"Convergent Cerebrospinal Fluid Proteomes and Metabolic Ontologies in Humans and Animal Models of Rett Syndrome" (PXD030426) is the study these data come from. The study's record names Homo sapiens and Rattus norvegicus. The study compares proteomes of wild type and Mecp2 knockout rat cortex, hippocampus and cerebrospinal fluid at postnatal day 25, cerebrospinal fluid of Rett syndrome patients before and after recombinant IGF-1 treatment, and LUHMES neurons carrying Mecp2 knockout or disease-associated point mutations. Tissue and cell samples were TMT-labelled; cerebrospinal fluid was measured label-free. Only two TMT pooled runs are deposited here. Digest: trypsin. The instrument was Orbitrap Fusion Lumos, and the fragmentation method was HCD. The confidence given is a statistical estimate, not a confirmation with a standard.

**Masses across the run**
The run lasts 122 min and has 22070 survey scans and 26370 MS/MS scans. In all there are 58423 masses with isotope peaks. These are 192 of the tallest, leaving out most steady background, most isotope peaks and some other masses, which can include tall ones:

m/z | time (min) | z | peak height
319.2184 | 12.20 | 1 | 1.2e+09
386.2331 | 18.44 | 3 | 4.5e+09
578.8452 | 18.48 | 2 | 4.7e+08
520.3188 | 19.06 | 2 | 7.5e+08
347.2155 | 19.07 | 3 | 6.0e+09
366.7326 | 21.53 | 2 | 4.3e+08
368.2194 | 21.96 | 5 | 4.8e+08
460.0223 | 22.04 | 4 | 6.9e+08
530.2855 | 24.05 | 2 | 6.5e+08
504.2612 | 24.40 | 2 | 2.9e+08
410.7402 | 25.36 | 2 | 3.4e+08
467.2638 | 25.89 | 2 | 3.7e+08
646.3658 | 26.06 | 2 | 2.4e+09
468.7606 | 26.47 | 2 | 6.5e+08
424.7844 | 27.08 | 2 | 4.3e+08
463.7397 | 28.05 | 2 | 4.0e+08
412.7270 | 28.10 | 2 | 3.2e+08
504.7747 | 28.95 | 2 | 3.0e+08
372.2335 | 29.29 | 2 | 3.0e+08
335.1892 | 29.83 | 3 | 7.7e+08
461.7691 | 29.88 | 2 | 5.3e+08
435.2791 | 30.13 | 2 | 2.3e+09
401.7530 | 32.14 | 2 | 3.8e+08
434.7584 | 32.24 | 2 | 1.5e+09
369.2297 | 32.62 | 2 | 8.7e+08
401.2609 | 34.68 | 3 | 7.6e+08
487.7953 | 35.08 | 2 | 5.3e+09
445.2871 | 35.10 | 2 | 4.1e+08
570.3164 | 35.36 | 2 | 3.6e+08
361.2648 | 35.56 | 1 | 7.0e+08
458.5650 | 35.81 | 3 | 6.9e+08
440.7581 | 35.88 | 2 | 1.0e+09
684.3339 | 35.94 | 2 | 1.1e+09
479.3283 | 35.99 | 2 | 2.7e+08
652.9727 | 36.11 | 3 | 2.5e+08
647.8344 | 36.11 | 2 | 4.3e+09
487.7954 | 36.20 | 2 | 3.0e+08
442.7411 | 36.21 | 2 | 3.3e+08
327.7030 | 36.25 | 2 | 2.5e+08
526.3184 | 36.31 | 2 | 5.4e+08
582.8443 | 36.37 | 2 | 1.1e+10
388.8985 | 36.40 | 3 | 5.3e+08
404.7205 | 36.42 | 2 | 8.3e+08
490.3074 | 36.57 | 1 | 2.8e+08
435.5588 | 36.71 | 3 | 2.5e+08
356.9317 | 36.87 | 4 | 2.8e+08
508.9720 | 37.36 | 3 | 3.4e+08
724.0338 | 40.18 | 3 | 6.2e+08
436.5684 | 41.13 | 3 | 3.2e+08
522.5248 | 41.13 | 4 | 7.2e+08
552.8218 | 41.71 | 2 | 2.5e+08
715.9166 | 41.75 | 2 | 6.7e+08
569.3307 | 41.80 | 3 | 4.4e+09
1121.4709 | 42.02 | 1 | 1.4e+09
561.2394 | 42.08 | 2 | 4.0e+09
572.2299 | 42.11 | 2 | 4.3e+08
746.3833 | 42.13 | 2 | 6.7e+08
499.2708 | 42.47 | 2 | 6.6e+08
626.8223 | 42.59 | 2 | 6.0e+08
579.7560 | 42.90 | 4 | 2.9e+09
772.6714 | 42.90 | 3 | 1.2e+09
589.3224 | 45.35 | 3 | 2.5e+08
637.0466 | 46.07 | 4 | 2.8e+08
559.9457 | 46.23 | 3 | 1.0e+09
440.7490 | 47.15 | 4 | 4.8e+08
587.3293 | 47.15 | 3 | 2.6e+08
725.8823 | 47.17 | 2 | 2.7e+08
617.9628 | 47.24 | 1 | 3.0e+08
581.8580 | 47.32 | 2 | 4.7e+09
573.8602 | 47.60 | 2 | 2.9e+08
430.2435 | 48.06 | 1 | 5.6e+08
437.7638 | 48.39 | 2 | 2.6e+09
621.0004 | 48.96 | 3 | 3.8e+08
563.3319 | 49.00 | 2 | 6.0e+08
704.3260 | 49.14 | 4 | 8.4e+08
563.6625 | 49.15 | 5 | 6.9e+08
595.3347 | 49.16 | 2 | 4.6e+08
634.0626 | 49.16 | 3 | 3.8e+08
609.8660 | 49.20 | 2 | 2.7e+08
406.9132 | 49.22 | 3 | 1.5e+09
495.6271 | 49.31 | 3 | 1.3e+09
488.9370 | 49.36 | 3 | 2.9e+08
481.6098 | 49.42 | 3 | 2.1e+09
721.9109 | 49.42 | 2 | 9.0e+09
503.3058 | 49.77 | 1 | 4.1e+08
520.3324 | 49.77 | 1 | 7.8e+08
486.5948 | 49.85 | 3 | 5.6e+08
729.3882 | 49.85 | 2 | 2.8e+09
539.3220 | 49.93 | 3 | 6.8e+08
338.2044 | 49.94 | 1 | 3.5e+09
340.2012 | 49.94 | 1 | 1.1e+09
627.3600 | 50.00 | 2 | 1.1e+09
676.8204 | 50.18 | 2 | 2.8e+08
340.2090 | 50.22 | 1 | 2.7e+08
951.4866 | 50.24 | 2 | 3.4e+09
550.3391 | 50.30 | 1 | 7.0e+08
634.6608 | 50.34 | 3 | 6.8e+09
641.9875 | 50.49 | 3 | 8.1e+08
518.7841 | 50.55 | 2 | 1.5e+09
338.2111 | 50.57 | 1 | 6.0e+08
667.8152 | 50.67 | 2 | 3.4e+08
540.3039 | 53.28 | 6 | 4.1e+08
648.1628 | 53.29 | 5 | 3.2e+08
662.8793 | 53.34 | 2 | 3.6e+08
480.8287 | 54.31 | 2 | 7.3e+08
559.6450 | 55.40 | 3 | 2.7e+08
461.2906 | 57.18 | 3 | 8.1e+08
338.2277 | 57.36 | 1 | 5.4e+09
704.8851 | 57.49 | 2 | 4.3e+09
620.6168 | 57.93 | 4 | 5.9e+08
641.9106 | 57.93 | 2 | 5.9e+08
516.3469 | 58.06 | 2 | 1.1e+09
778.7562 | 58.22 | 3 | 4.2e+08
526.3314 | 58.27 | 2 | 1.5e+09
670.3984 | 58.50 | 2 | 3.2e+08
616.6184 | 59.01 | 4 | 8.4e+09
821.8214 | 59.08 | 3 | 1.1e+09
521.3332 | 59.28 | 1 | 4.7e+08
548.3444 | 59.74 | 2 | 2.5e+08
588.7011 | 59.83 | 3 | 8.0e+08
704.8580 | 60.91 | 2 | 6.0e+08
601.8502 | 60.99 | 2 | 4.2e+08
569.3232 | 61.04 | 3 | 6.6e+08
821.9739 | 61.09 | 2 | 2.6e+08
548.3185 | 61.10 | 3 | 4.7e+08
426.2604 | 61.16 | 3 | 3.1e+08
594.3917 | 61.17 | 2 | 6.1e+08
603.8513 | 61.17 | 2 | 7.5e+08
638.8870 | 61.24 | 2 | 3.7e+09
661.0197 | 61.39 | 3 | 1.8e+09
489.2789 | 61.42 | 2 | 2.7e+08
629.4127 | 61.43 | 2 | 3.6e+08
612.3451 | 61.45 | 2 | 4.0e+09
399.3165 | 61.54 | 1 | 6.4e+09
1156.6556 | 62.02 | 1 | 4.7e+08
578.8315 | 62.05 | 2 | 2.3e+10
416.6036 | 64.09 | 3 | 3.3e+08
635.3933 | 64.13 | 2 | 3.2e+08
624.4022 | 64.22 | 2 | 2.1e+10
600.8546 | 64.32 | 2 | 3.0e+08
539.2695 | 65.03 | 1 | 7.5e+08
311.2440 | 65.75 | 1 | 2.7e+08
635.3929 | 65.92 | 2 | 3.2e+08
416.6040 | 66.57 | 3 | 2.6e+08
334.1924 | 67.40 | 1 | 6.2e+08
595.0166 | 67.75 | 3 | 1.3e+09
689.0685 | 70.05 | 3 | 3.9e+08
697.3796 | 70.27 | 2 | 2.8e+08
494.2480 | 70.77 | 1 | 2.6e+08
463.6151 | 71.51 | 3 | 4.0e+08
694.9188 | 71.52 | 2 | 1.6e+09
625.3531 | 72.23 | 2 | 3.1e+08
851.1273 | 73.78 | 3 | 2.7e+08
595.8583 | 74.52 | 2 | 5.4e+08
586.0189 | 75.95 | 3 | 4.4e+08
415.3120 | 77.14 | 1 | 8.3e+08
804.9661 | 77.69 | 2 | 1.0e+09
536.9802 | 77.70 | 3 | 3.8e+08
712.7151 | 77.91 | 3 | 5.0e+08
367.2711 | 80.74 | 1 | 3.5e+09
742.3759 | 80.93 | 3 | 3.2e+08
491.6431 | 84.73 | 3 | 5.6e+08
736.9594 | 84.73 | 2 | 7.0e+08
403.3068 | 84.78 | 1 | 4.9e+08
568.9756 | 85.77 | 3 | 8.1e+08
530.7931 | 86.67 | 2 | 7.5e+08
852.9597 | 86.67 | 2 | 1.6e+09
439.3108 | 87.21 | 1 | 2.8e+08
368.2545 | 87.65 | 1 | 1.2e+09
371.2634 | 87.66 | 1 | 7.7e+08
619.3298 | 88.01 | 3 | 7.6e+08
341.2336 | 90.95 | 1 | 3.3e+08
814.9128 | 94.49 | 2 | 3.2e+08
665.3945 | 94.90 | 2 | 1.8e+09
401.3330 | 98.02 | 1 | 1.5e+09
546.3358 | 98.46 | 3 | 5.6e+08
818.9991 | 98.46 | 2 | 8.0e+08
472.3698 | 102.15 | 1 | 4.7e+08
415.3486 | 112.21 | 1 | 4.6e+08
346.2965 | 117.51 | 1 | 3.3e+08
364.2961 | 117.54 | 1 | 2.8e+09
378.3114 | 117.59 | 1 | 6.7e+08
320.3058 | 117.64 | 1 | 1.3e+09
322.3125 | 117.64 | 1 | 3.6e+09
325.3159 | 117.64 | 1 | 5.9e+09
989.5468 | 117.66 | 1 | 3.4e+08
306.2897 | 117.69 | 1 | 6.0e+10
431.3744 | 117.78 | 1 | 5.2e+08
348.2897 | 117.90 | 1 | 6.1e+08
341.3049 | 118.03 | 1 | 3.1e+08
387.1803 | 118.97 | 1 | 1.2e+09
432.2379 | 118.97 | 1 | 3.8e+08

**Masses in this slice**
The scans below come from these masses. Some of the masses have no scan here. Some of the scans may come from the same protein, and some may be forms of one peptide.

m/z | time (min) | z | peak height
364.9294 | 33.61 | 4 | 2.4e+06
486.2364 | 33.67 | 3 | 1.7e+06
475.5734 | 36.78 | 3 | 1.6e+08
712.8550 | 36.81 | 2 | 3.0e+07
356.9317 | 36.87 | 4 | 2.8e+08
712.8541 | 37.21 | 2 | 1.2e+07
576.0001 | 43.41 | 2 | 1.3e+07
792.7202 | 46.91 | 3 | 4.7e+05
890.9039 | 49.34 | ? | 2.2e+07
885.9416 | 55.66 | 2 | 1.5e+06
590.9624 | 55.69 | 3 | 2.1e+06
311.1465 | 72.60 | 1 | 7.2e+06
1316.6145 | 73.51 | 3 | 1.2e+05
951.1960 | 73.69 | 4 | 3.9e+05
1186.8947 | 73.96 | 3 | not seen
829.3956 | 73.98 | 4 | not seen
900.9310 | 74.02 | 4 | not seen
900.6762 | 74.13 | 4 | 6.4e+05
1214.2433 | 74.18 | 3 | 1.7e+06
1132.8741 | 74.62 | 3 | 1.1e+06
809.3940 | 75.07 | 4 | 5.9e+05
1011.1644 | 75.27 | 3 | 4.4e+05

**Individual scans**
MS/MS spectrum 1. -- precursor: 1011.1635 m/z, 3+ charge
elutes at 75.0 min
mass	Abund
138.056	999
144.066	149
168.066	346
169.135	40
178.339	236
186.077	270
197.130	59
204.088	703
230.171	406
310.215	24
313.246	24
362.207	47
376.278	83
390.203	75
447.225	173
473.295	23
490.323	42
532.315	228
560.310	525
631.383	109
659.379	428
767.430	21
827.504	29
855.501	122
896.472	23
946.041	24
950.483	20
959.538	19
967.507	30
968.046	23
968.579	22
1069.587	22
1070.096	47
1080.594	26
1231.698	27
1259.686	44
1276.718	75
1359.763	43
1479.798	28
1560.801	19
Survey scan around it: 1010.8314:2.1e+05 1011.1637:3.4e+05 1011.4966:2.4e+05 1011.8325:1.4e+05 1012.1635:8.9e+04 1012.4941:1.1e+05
Possible sequences: {"[+229.1629]-C[+57.0215]GLVPVLAENYN[+1095.3966]K[+229.1629] isolated at M+1": "90%"}
Fragment ions: oxonium HexNAc fragment 138.056; oxonium HexNAc fragment 144.066; oxonium HexNAc-2H2O 168.066; int VP-CO 169.135; oxonium HexNAc-H2O 186.077; int VP 197.130; oxonium HexNAc 204.088; intact tag 230.171; int LVP 310.215; a1 362.207; y1 376.278; b1 390.203; b2 447.225; y2-NH3 473.295; y2 490.323; a3 532.315; b3 560.310; a4 631.383; b4 659.379; y4 767.430; a6 827.504; b6 855.501; y5 896.472; y6-NH3 950.483; y6 967.507; Y0²⁺ 968.046; b7 968.579; Y1²⁺ 1069.587; Y1²⁺ iso1 1070.096; y7 1080.594; y9-NH3 1259.686; y9 1276.718

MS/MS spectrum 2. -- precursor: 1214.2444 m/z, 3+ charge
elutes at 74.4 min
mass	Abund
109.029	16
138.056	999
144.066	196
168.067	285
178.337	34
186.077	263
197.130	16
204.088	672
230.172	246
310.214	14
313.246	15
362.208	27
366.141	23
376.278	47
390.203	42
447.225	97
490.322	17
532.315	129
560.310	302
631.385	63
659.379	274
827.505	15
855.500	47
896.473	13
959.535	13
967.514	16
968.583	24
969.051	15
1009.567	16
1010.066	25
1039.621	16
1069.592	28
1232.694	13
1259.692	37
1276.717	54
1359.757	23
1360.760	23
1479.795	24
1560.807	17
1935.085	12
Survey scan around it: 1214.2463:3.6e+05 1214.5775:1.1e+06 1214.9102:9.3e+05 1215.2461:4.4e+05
Possible sequences: {"[+229.1629]-C[+57.0215]GLVPVLAENYN[+1704.6347]K[+229.1629] isolated at M+1": "90%"}
Fragment ions: oxonium HexNAc fragment 138.056; oxonium HexNAc fragment 144.066; oxonium HexNAc-2H2O 168.067; oxonium HexNAc-H2O 186.077; int VP 197.130; oxonium HexNAc 204.088; intact tag 230.172; int LVP 310.214; a1 362.208; oxonium HexHexNAc 366.141; y1 376.278; b1 390.203; b2 447.225; y2 490.322; a3 532.315; b3 560.310; a4 631.385; b4 659.379; a6 827.505; b6 855.500; y5 896.473; y6 967.514; b7 968.583; b8 1039.621; Y1²⁺ 1069.592; y9-NH3 1259.692; y9 1276.717; Y0 1935.085

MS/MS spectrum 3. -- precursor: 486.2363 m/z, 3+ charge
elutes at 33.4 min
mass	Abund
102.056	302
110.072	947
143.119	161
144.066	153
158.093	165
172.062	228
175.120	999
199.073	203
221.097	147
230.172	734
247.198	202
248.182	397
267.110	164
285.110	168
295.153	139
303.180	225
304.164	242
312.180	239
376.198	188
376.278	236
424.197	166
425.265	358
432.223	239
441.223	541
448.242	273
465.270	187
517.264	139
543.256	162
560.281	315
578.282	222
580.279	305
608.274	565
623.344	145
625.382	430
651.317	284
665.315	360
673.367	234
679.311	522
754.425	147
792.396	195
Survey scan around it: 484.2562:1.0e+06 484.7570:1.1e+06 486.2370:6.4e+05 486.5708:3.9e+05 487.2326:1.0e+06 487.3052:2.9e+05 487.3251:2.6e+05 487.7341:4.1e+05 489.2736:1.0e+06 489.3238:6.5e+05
Possible sequences: {"[+229.1629]-W[+31.9898]C[+57.0215]ALSHHER": "90%"}
Fragment ions: immonium E 102.056; immonium H 110.072; y1-NH3 158.093; y1 175.120; intact tag 230.172; int HE 267.110; y2 304.164; y3-NH3 424.197; y3 441.223; b1 448.242; y4 578.282; a2 580.279; b2 608.274; a3 651.317; y5 665.315; b3 679.311; b4 792.396

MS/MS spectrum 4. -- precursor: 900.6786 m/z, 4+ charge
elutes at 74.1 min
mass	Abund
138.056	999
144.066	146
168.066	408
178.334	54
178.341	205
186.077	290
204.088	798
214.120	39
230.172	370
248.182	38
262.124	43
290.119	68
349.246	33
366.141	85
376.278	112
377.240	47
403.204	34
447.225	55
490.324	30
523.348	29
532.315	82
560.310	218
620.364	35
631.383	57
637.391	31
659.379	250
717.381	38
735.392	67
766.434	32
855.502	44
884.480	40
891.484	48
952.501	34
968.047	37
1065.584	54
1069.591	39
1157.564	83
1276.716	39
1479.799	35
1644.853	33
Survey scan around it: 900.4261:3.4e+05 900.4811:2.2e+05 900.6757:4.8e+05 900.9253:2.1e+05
Possible sequences: {"[+229.1629]-C[+57.0215]GLVPVLAENYN[+1663.6082]K[+229.1629] isolated at M+1": "90%"}
Fragment ions: oxonium HexNAc fragment 138.056; oxonium HexNAc fragment 144.066; oxonium HexNAc-2H2O 168.066; oxonium HexNAc-H2O 186.077; oxonium HexNAc 204.088; intact tag 230.172; oxonium HexHexNAc 366.141; y1 376.278; b2 447.225; y2 490.324; a3 532.315; b3 560.310; a4 631.383; b4 659.379; b6 855.502; Y0²⁺ 968.047; Y1²⁺ 1069.591; y9 1276.716

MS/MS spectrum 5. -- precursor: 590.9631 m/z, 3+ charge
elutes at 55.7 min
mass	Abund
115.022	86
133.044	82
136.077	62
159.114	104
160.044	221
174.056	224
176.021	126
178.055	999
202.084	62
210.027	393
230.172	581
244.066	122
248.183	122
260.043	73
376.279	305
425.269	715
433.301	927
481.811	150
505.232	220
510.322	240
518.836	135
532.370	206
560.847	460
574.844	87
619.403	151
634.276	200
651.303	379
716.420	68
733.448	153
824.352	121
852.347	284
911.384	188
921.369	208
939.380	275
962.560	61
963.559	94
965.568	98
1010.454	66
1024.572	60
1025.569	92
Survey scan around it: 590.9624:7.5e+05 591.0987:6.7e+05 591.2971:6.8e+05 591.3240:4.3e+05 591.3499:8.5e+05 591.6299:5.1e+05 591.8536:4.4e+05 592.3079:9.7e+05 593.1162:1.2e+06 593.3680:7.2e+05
Possible sequences: {"[+229.1629]-C[+57.0215]DEW[+31.9898]SVNSVGK[+229.1629]": "90%"}
Fragment ions: immonium C(cam) 133.044; intact tag 230.172; y1 376.279; y2 433.301; b2 505.232; y3 532.370; y4 619.403; b3 634.276; y5-NH3 716.420; y5 733.448; a4 824.352; b4 852.347; a5 911.384; b5-H2O 921.369; b5 939.380

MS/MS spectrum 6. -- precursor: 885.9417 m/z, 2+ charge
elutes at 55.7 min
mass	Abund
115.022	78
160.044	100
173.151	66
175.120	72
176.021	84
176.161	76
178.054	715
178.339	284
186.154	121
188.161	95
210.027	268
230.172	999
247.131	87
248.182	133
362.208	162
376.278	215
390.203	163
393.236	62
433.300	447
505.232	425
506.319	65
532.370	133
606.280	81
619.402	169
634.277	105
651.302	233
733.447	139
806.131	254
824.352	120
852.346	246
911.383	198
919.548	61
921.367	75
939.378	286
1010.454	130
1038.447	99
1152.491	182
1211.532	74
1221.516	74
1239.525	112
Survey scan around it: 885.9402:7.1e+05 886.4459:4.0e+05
The same neutral mass as scan 5, in a different charge state and at about the same time. Shared peaks include that scan's b3, b4, b5, y1, y2, y3, y4 and y5.
Possible sequences: {"[+229.1629]-C[+57.0215]DEW[+31.9898]SVNSVGK[+229.1629]": "90%"}
Fragment ions: intact tag 230.172; a1 362.208; y1 376.278; b1 390.203; y2 433.300; b2 505.232; y3 532.370; a3 606.280; y4 619.402; b3 634.277; y5 733.447; a4 824.352; b4 852.346; a5 911.383; y7 919.548; b5-H2O 921.367; b5 939.378; a6 1010.454; b6 1038.447; b7 1152.491; a8 1211.532; b8-H2O 1221.516; b8 1239.525

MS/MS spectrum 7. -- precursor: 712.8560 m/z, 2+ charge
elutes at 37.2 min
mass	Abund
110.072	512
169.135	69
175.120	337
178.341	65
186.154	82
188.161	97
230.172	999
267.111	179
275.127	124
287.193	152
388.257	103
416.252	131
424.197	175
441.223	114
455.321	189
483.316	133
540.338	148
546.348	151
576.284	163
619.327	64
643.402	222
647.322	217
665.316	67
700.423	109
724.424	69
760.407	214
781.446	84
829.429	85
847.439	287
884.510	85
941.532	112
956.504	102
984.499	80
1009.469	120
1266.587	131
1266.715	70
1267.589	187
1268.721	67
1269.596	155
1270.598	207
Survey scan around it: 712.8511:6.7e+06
Compared with scan 3, the neutral mass is about 31.99 Da lighter. Recurring here: scan 3's y1, y3 and y5. Shifted by that mass: that scan's b1 to 416.252, b2 to 576.284, b3 to 647.322, b4 to 760.407.
Possible sequences: {"[+229.1629]-WC[+57.0215]ALSHHER": "99%"}
Fragment ions: immonium H 110.072; y1 175.120; intact tag 230.172; int HE 267.111; int HH 275.127; a1 388.257; b1 416.252; y3-NH3 424.197; y3 441.223; b2 576.284; a3 619.327; b3 647.322; y5 665.316; b4 760.407; b5-H2O 829.429; b5 847.439; a6 956.504; b6 984.499; y8 1009.469

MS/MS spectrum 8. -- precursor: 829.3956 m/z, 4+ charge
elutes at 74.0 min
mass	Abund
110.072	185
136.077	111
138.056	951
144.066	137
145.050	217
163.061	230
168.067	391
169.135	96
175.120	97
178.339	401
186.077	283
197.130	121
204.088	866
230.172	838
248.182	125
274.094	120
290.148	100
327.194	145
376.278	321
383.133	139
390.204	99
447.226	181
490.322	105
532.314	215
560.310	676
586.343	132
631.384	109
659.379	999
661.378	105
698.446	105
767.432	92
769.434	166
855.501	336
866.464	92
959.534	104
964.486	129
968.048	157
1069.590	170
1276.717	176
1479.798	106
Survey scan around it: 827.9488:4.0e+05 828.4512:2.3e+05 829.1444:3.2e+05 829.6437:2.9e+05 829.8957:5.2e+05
Possible sequences: {"[+229.1629]-C[+57.0215]GLVPVLAENYN[+1378.4757]K[+229.1629] isolated at M+1": "90%"}
Fragment ions: immonium Y 136.077; oxonium HexNAc fragment 138.056; oxonium HexNAc fragment 144.066; oxonium HexNAc-2H2O 168.067; int VP-CO 169.135; oxonium HexNAc-H2O 186.077; int VP 197.130; oxonium HexNAc 204.088; intact tag 230.172; y3²⁺ 327.194; y1 376.278; b1 390.204; b2 447.226; y2 490.322; a3 532.314; b3 560.310; a4 631.384; b4 659.379; y4 767.432; b6 855.501; Y0²⁺ 968.048; Y1²⁺ 1069.590; y9 1276.717

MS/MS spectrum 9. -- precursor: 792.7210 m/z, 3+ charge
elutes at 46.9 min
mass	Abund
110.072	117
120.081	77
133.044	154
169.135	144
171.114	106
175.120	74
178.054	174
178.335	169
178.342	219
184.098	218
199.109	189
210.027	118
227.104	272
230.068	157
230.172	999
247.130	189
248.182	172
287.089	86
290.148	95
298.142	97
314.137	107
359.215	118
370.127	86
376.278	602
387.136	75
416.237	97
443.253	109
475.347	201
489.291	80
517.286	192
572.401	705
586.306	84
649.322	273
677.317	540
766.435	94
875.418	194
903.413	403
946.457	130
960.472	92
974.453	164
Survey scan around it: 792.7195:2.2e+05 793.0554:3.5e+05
Possible sequences: {"[+229.1629]-EGTC[+57.0215]PEAPTDEC[+57.0215]K[+100.0160]PVK[+229.1629]": "90%"}
Fragment ions: immonium C(cam) 133.044; intact tag 230.172; int PEA 298.142; int PTD 314.137; b1 359.215; y1 376.278; int C[+57.0215]PE 387.136; b2 416.237; y2 475.347; a3 489.291; b3 517.286; y3 572.401; a4 649.322; b4 677.317; a6 875.418; b6 903.413; a7 946.457; b7 974.453

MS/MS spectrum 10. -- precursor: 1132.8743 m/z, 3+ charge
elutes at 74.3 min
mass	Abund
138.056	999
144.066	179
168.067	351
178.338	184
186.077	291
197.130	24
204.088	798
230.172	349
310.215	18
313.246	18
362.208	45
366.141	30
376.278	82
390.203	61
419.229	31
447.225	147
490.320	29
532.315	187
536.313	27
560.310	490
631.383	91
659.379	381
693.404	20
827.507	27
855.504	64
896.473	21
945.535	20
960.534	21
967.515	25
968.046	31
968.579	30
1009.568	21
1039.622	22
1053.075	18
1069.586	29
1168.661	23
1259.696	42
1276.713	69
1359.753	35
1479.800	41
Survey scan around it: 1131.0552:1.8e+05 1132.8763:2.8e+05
Possible sequences: {"[+229.1629]-C[+57.0215]GLVPVLAENYN[+1460.5288]K[+229.1629] isolated at M+1": "90%"}
Fragment ions: oxonium HexNAc fragment 138.056; oxonium HexNAc fragment 144.066; oxonium HexNAc-2H2O 168.067; oxonium HexNAc-H2O 186.077; int VP 197.130; oxonium HexNAc 204.088; intact tag 230.172; int LVP 310.215; a1 362.208; oxonium HexHexNAc 366.141; y1 376.278; b1 390.203; a2 419.229; b2 447.225; y2 490.320; a3 532.315; b3 560.310; a4 631.383; b4 659.379; a6 827.507; b6 855.504; y5 896.473; y6 967.515; Y0²⁺ 968.046; b7 968.579; b8 1039.622; Y1²⁺ 1069.586; b9 1168.661; y9-NH3 1259.696; y9 1276.713

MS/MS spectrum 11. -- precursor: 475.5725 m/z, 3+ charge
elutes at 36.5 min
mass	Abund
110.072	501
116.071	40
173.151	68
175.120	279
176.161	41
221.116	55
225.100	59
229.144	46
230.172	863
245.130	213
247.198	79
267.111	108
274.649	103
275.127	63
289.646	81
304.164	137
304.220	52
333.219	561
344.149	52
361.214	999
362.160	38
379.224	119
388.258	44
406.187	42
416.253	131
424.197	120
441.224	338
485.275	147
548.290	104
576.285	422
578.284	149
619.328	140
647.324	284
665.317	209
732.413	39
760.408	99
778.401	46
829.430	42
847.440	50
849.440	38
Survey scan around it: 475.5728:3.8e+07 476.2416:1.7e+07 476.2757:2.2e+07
The same neutral mass as scan 7, in a different charge state. Recurring here: scan 7's b1, b2, b3, b4, b5, y1, y3 and y5.
Possible sequences: {"[+229.1629]-WC[+57.0215]ALSHHER": "99%"}
Fragment ions: immonium H 110.072; y1 175.120; y3²⁺ 221.116; int SH 225.100; intact tag 230.172; int HE 267.111; int HH 275.127; y4²⁺ 289.646; y2 304.164; int SHH-H2O 344.149; int SHH 362.160; a1 388.258; b1 416.253; y3-NH3 424.197; y3 441.224; a2 548.290; b2 576.285; y4 578.284; a3 619.328; b3 647.324; y5 665.317; a4 732.413; b4 760.408; y6 778.401; b5-H2O 829.430; b5 847.440; y7 849.440

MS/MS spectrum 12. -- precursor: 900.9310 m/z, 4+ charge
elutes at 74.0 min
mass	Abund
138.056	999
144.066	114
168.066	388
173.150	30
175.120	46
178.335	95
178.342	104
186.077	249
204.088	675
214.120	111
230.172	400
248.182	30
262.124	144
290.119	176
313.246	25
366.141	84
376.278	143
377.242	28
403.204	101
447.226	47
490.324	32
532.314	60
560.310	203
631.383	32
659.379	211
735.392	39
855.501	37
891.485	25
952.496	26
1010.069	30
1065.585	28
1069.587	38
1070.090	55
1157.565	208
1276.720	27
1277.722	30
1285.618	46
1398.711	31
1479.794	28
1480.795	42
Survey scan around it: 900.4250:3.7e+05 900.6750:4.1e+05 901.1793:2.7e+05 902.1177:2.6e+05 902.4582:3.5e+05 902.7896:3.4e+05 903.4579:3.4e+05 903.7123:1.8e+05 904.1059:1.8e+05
Possible sequences: unknown

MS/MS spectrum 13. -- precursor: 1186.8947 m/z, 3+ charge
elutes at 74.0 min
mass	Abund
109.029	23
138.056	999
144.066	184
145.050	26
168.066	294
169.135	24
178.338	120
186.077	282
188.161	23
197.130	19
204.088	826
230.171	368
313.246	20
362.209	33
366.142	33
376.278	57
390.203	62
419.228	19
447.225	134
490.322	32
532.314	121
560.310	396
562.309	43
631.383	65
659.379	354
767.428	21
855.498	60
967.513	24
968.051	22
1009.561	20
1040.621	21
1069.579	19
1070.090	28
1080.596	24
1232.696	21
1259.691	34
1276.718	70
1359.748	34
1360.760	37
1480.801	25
Possible sequences: {"[+229.1629]-C[+57.0215]GLVPVLAENYN[+1622.5816]K[+229.1629] isolated at M+1": "90%"}
Fragment ions: oxonium HexNAc fragment 138.056; oxonium HexNAc fragment 144.066; oxonium HexNAc-2H2O 168.066; int VP-CO 169.135; oxonium HexNAc-H2O 186.077; int VP 197.130; oxonium HexNAc 204.088; intact tag 230.171; a1 362.209; oxonium HexHexNAc 366.142; y1 376.278; b1 390.203; a2 419.228; b2 447.225; y2 490.322; a3 532.314; b3 560.310; a4 631.383; b4 659.379; y4 767.428; b6 855.498; y6 967.513; Y0²⁺ 968.051; Y1²⁺ 1069.579; y7 1080.596; y9-NH3 1259.691; y9 1276.718

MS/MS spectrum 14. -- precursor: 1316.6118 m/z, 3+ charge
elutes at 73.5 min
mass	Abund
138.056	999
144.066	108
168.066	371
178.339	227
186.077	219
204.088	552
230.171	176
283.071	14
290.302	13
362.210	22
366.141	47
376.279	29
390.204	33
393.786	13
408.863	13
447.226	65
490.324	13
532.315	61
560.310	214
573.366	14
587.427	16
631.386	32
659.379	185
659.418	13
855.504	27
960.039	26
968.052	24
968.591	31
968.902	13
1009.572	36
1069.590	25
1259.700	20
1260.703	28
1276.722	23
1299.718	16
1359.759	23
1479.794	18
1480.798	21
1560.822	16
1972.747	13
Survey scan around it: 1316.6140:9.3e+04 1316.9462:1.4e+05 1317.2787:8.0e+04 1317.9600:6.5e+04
Possible sequences: {"[+229.1629]-C[+57.0215]GLVPVLAENYNK[+229.1629] with an N-glycan of about 2013 Da, composition not settled": "90%"}
Fragment ions: oxonium HexNAc fragment 138.056; oxonium HexNAc fragment 144.066; oxonium HexNAc-2H2O 168.066; oxonium HexNAc-H2O 186.077; oxonium HexNAc 204.088; intact tag 230.171; a1 362.210; oxonium HexHexNAc 366.141; y1 376.279; b1 390.204; b2 447.226; y2 490.324; a3 532.315; b3 560.310; a4 631.386; b4 659.379; b6 855.504; Y0²⁺ 968.052; b7 968.591; Y1²⁺ 1069.590; y9-NH3 1259.700; y9-NH3 iso1 1260.703; y9 1276.722

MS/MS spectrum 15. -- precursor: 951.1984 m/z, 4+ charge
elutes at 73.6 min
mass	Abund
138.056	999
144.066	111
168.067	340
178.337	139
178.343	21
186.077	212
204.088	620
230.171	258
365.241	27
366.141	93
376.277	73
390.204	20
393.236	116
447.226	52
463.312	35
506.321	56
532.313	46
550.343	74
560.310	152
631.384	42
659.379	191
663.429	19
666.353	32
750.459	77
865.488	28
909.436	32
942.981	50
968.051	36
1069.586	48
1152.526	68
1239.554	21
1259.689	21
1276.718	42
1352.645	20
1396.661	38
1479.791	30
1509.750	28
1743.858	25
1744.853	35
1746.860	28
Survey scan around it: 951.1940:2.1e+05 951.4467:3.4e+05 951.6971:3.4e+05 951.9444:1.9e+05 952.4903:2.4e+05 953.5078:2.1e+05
Possible sequences: {"[+229.1629]-C[+57.0215]GLVPVLAENYN[+1866.6875]K[+229.1629]": "90%"}
Fragment ions: oxonium HexNAc fragment 138.056; oxonium HexNAc fragment 144.066; oxonium HexNAc-2H2O 168.067; oxonium HexNAc-H2O 186.077; oxonium HexNAc 204.088; intact tag 230.171; oxonium HexHexNAc 366.141; y1 376.277; b1 390.204; b2 447.226; a3 532.313; b3 560.310; a4 631.384; b4 659.379; Y0²⁺ 968.051; Y1²⁺ 1069.586; y9-NH3 1259.689; y9 1276.718

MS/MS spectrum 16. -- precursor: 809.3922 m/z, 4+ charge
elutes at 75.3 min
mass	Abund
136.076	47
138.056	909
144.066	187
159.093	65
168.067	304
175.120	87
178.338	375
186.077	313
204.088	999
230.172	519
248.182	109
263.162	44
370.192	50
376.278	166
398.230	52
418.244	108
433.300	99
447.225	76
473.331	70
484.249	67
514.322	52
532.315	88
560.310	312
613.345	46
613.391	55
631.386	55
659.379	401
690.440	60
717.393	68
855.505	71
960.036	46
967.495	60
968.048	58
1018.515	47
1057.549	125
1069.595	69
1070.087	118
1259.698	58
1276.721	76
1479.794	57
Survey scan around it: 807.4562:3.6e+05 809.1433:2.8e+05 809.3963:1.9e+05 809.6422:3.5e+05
Possible sequences: {"[+229.1629]-C[+57.0215]GLVPVLAENYN[+1298.4760]K[+229.1629] isolated at M+1": "90%"}
Fragment ions: immonium Y 136.076; oxonium HexNAc fragment 138.056; oxonium HexNAc fragment 144.066; oxonium HexNAc-2H2O 168.067; oxonium HexNAc-H2O 186.077; oxonium HexNAc 204.088; intact tag 230.172; y1 376.278; b2 447.225; a3 532.315; b3 560.310; a4 631.386; b4 659.379; b6 855.505; Y0²⁺ 968.048; Y1²⁺ 1069.595; y9-NH3 1259.698; y9 1276.721

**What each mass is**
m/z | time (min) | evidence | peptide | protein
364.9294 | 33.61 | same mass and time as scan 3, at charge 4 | [+229.1629]-W[+31.9898]C[+57.0215]ALSHHER | TF
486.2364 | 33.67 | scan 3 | [+229.1629]-W[+31.9898]C[+57.0215]ALSHHER | TF
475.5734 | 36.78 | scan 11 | [+229.1629]-WC[+57.0215]ALSHHER | TF
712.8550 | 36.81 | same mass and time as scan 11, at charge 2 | [+229.1629]-WC[+57.0215]ALSHHER | TF
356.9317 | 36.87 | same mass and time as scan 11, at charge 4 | [+229.1629]-WC[+57.0215]ALSHHER | TF
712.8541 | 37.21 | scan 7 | [+229.1629]-WC[+57.0215]ALSHHER | TF
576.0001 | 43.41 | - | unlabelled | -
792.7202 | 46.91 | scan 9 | [+229.1629]-EGTC[+57.0215]PEAPTDEC[+57.0215]K[+100.0160]PVK[+229.1629] | TF
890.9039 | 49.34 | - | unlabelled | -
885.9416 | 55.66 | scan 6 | [+229.1629]-C[+57.0215]DEW[+31.9898]SVNSVGK[+229.1629] | TF
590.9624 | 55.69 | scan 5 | [+229.1629]-C[+57.0215]DEW[+31.9898]SVNSVGK[+229.1629] | TF
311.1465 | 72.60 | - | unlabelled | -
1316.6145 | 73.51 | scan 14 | [+229.1629]-C[+57.0215]GLVPVLAENYNK[+229.1629] carrying about 2013 Da of N-glycan of unsettled composition | TF
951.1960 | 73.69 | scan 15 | [+229.1629]-C[+57.0215]GLVPVLAENYN[+1866.6875]K[+229.1629] | TF
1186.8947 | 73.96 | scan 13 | [+229.1629]-C[+57.0215]GLVPVLAENYN[+1622.5816]K[+229.1629] isolated at M+1 | TF
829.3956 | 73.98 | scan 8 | [+229.1629]-C[+57.0215]GLVPVLAENYN[+1378.4757]K[+229.1629] isolated at M+1 | TF
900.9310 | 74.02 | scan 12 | unlabelled | -
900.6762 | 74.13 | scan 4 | [+229.1629]-C[+57.0215]GLVPVLAENYN[+1663.6082]K[+229.1629] isolated at M+1 | TF
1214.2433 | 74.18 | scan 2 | [+229.1629]-C[+57.0215]GLVPVLAENYN[+1704.6347]K[+229.1629] isolated at M+1 | TF
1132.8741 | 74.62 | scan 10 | [+229.1629]-C[+57.0215]GLVPVLAENYN[+1460.5288]K[+229.1629] isolated at M+1 | TF
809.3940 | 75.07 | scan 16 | [+229.1629]-C[+57.0215]GLVPVLAENYN[+1298.4760]K[+229.1629] isolated at M+1 | TF
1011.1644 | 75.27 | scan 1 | [+229.1629]-C[+57.0215]GLVPVLAENYN[+1095.3966]K[+229.1629] isolated at M+1 | TF

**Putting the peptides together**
- Scans 1, 2, 3, 4, 5, 6, 7, 8, 9, 10, 11, 13, 14, 15 and 16: 4 peptides of Serotransferrin (TF, P02787, Homo sapiens). These scans cover residues 347-371, 374-384 and 421-433 of its 698 residues.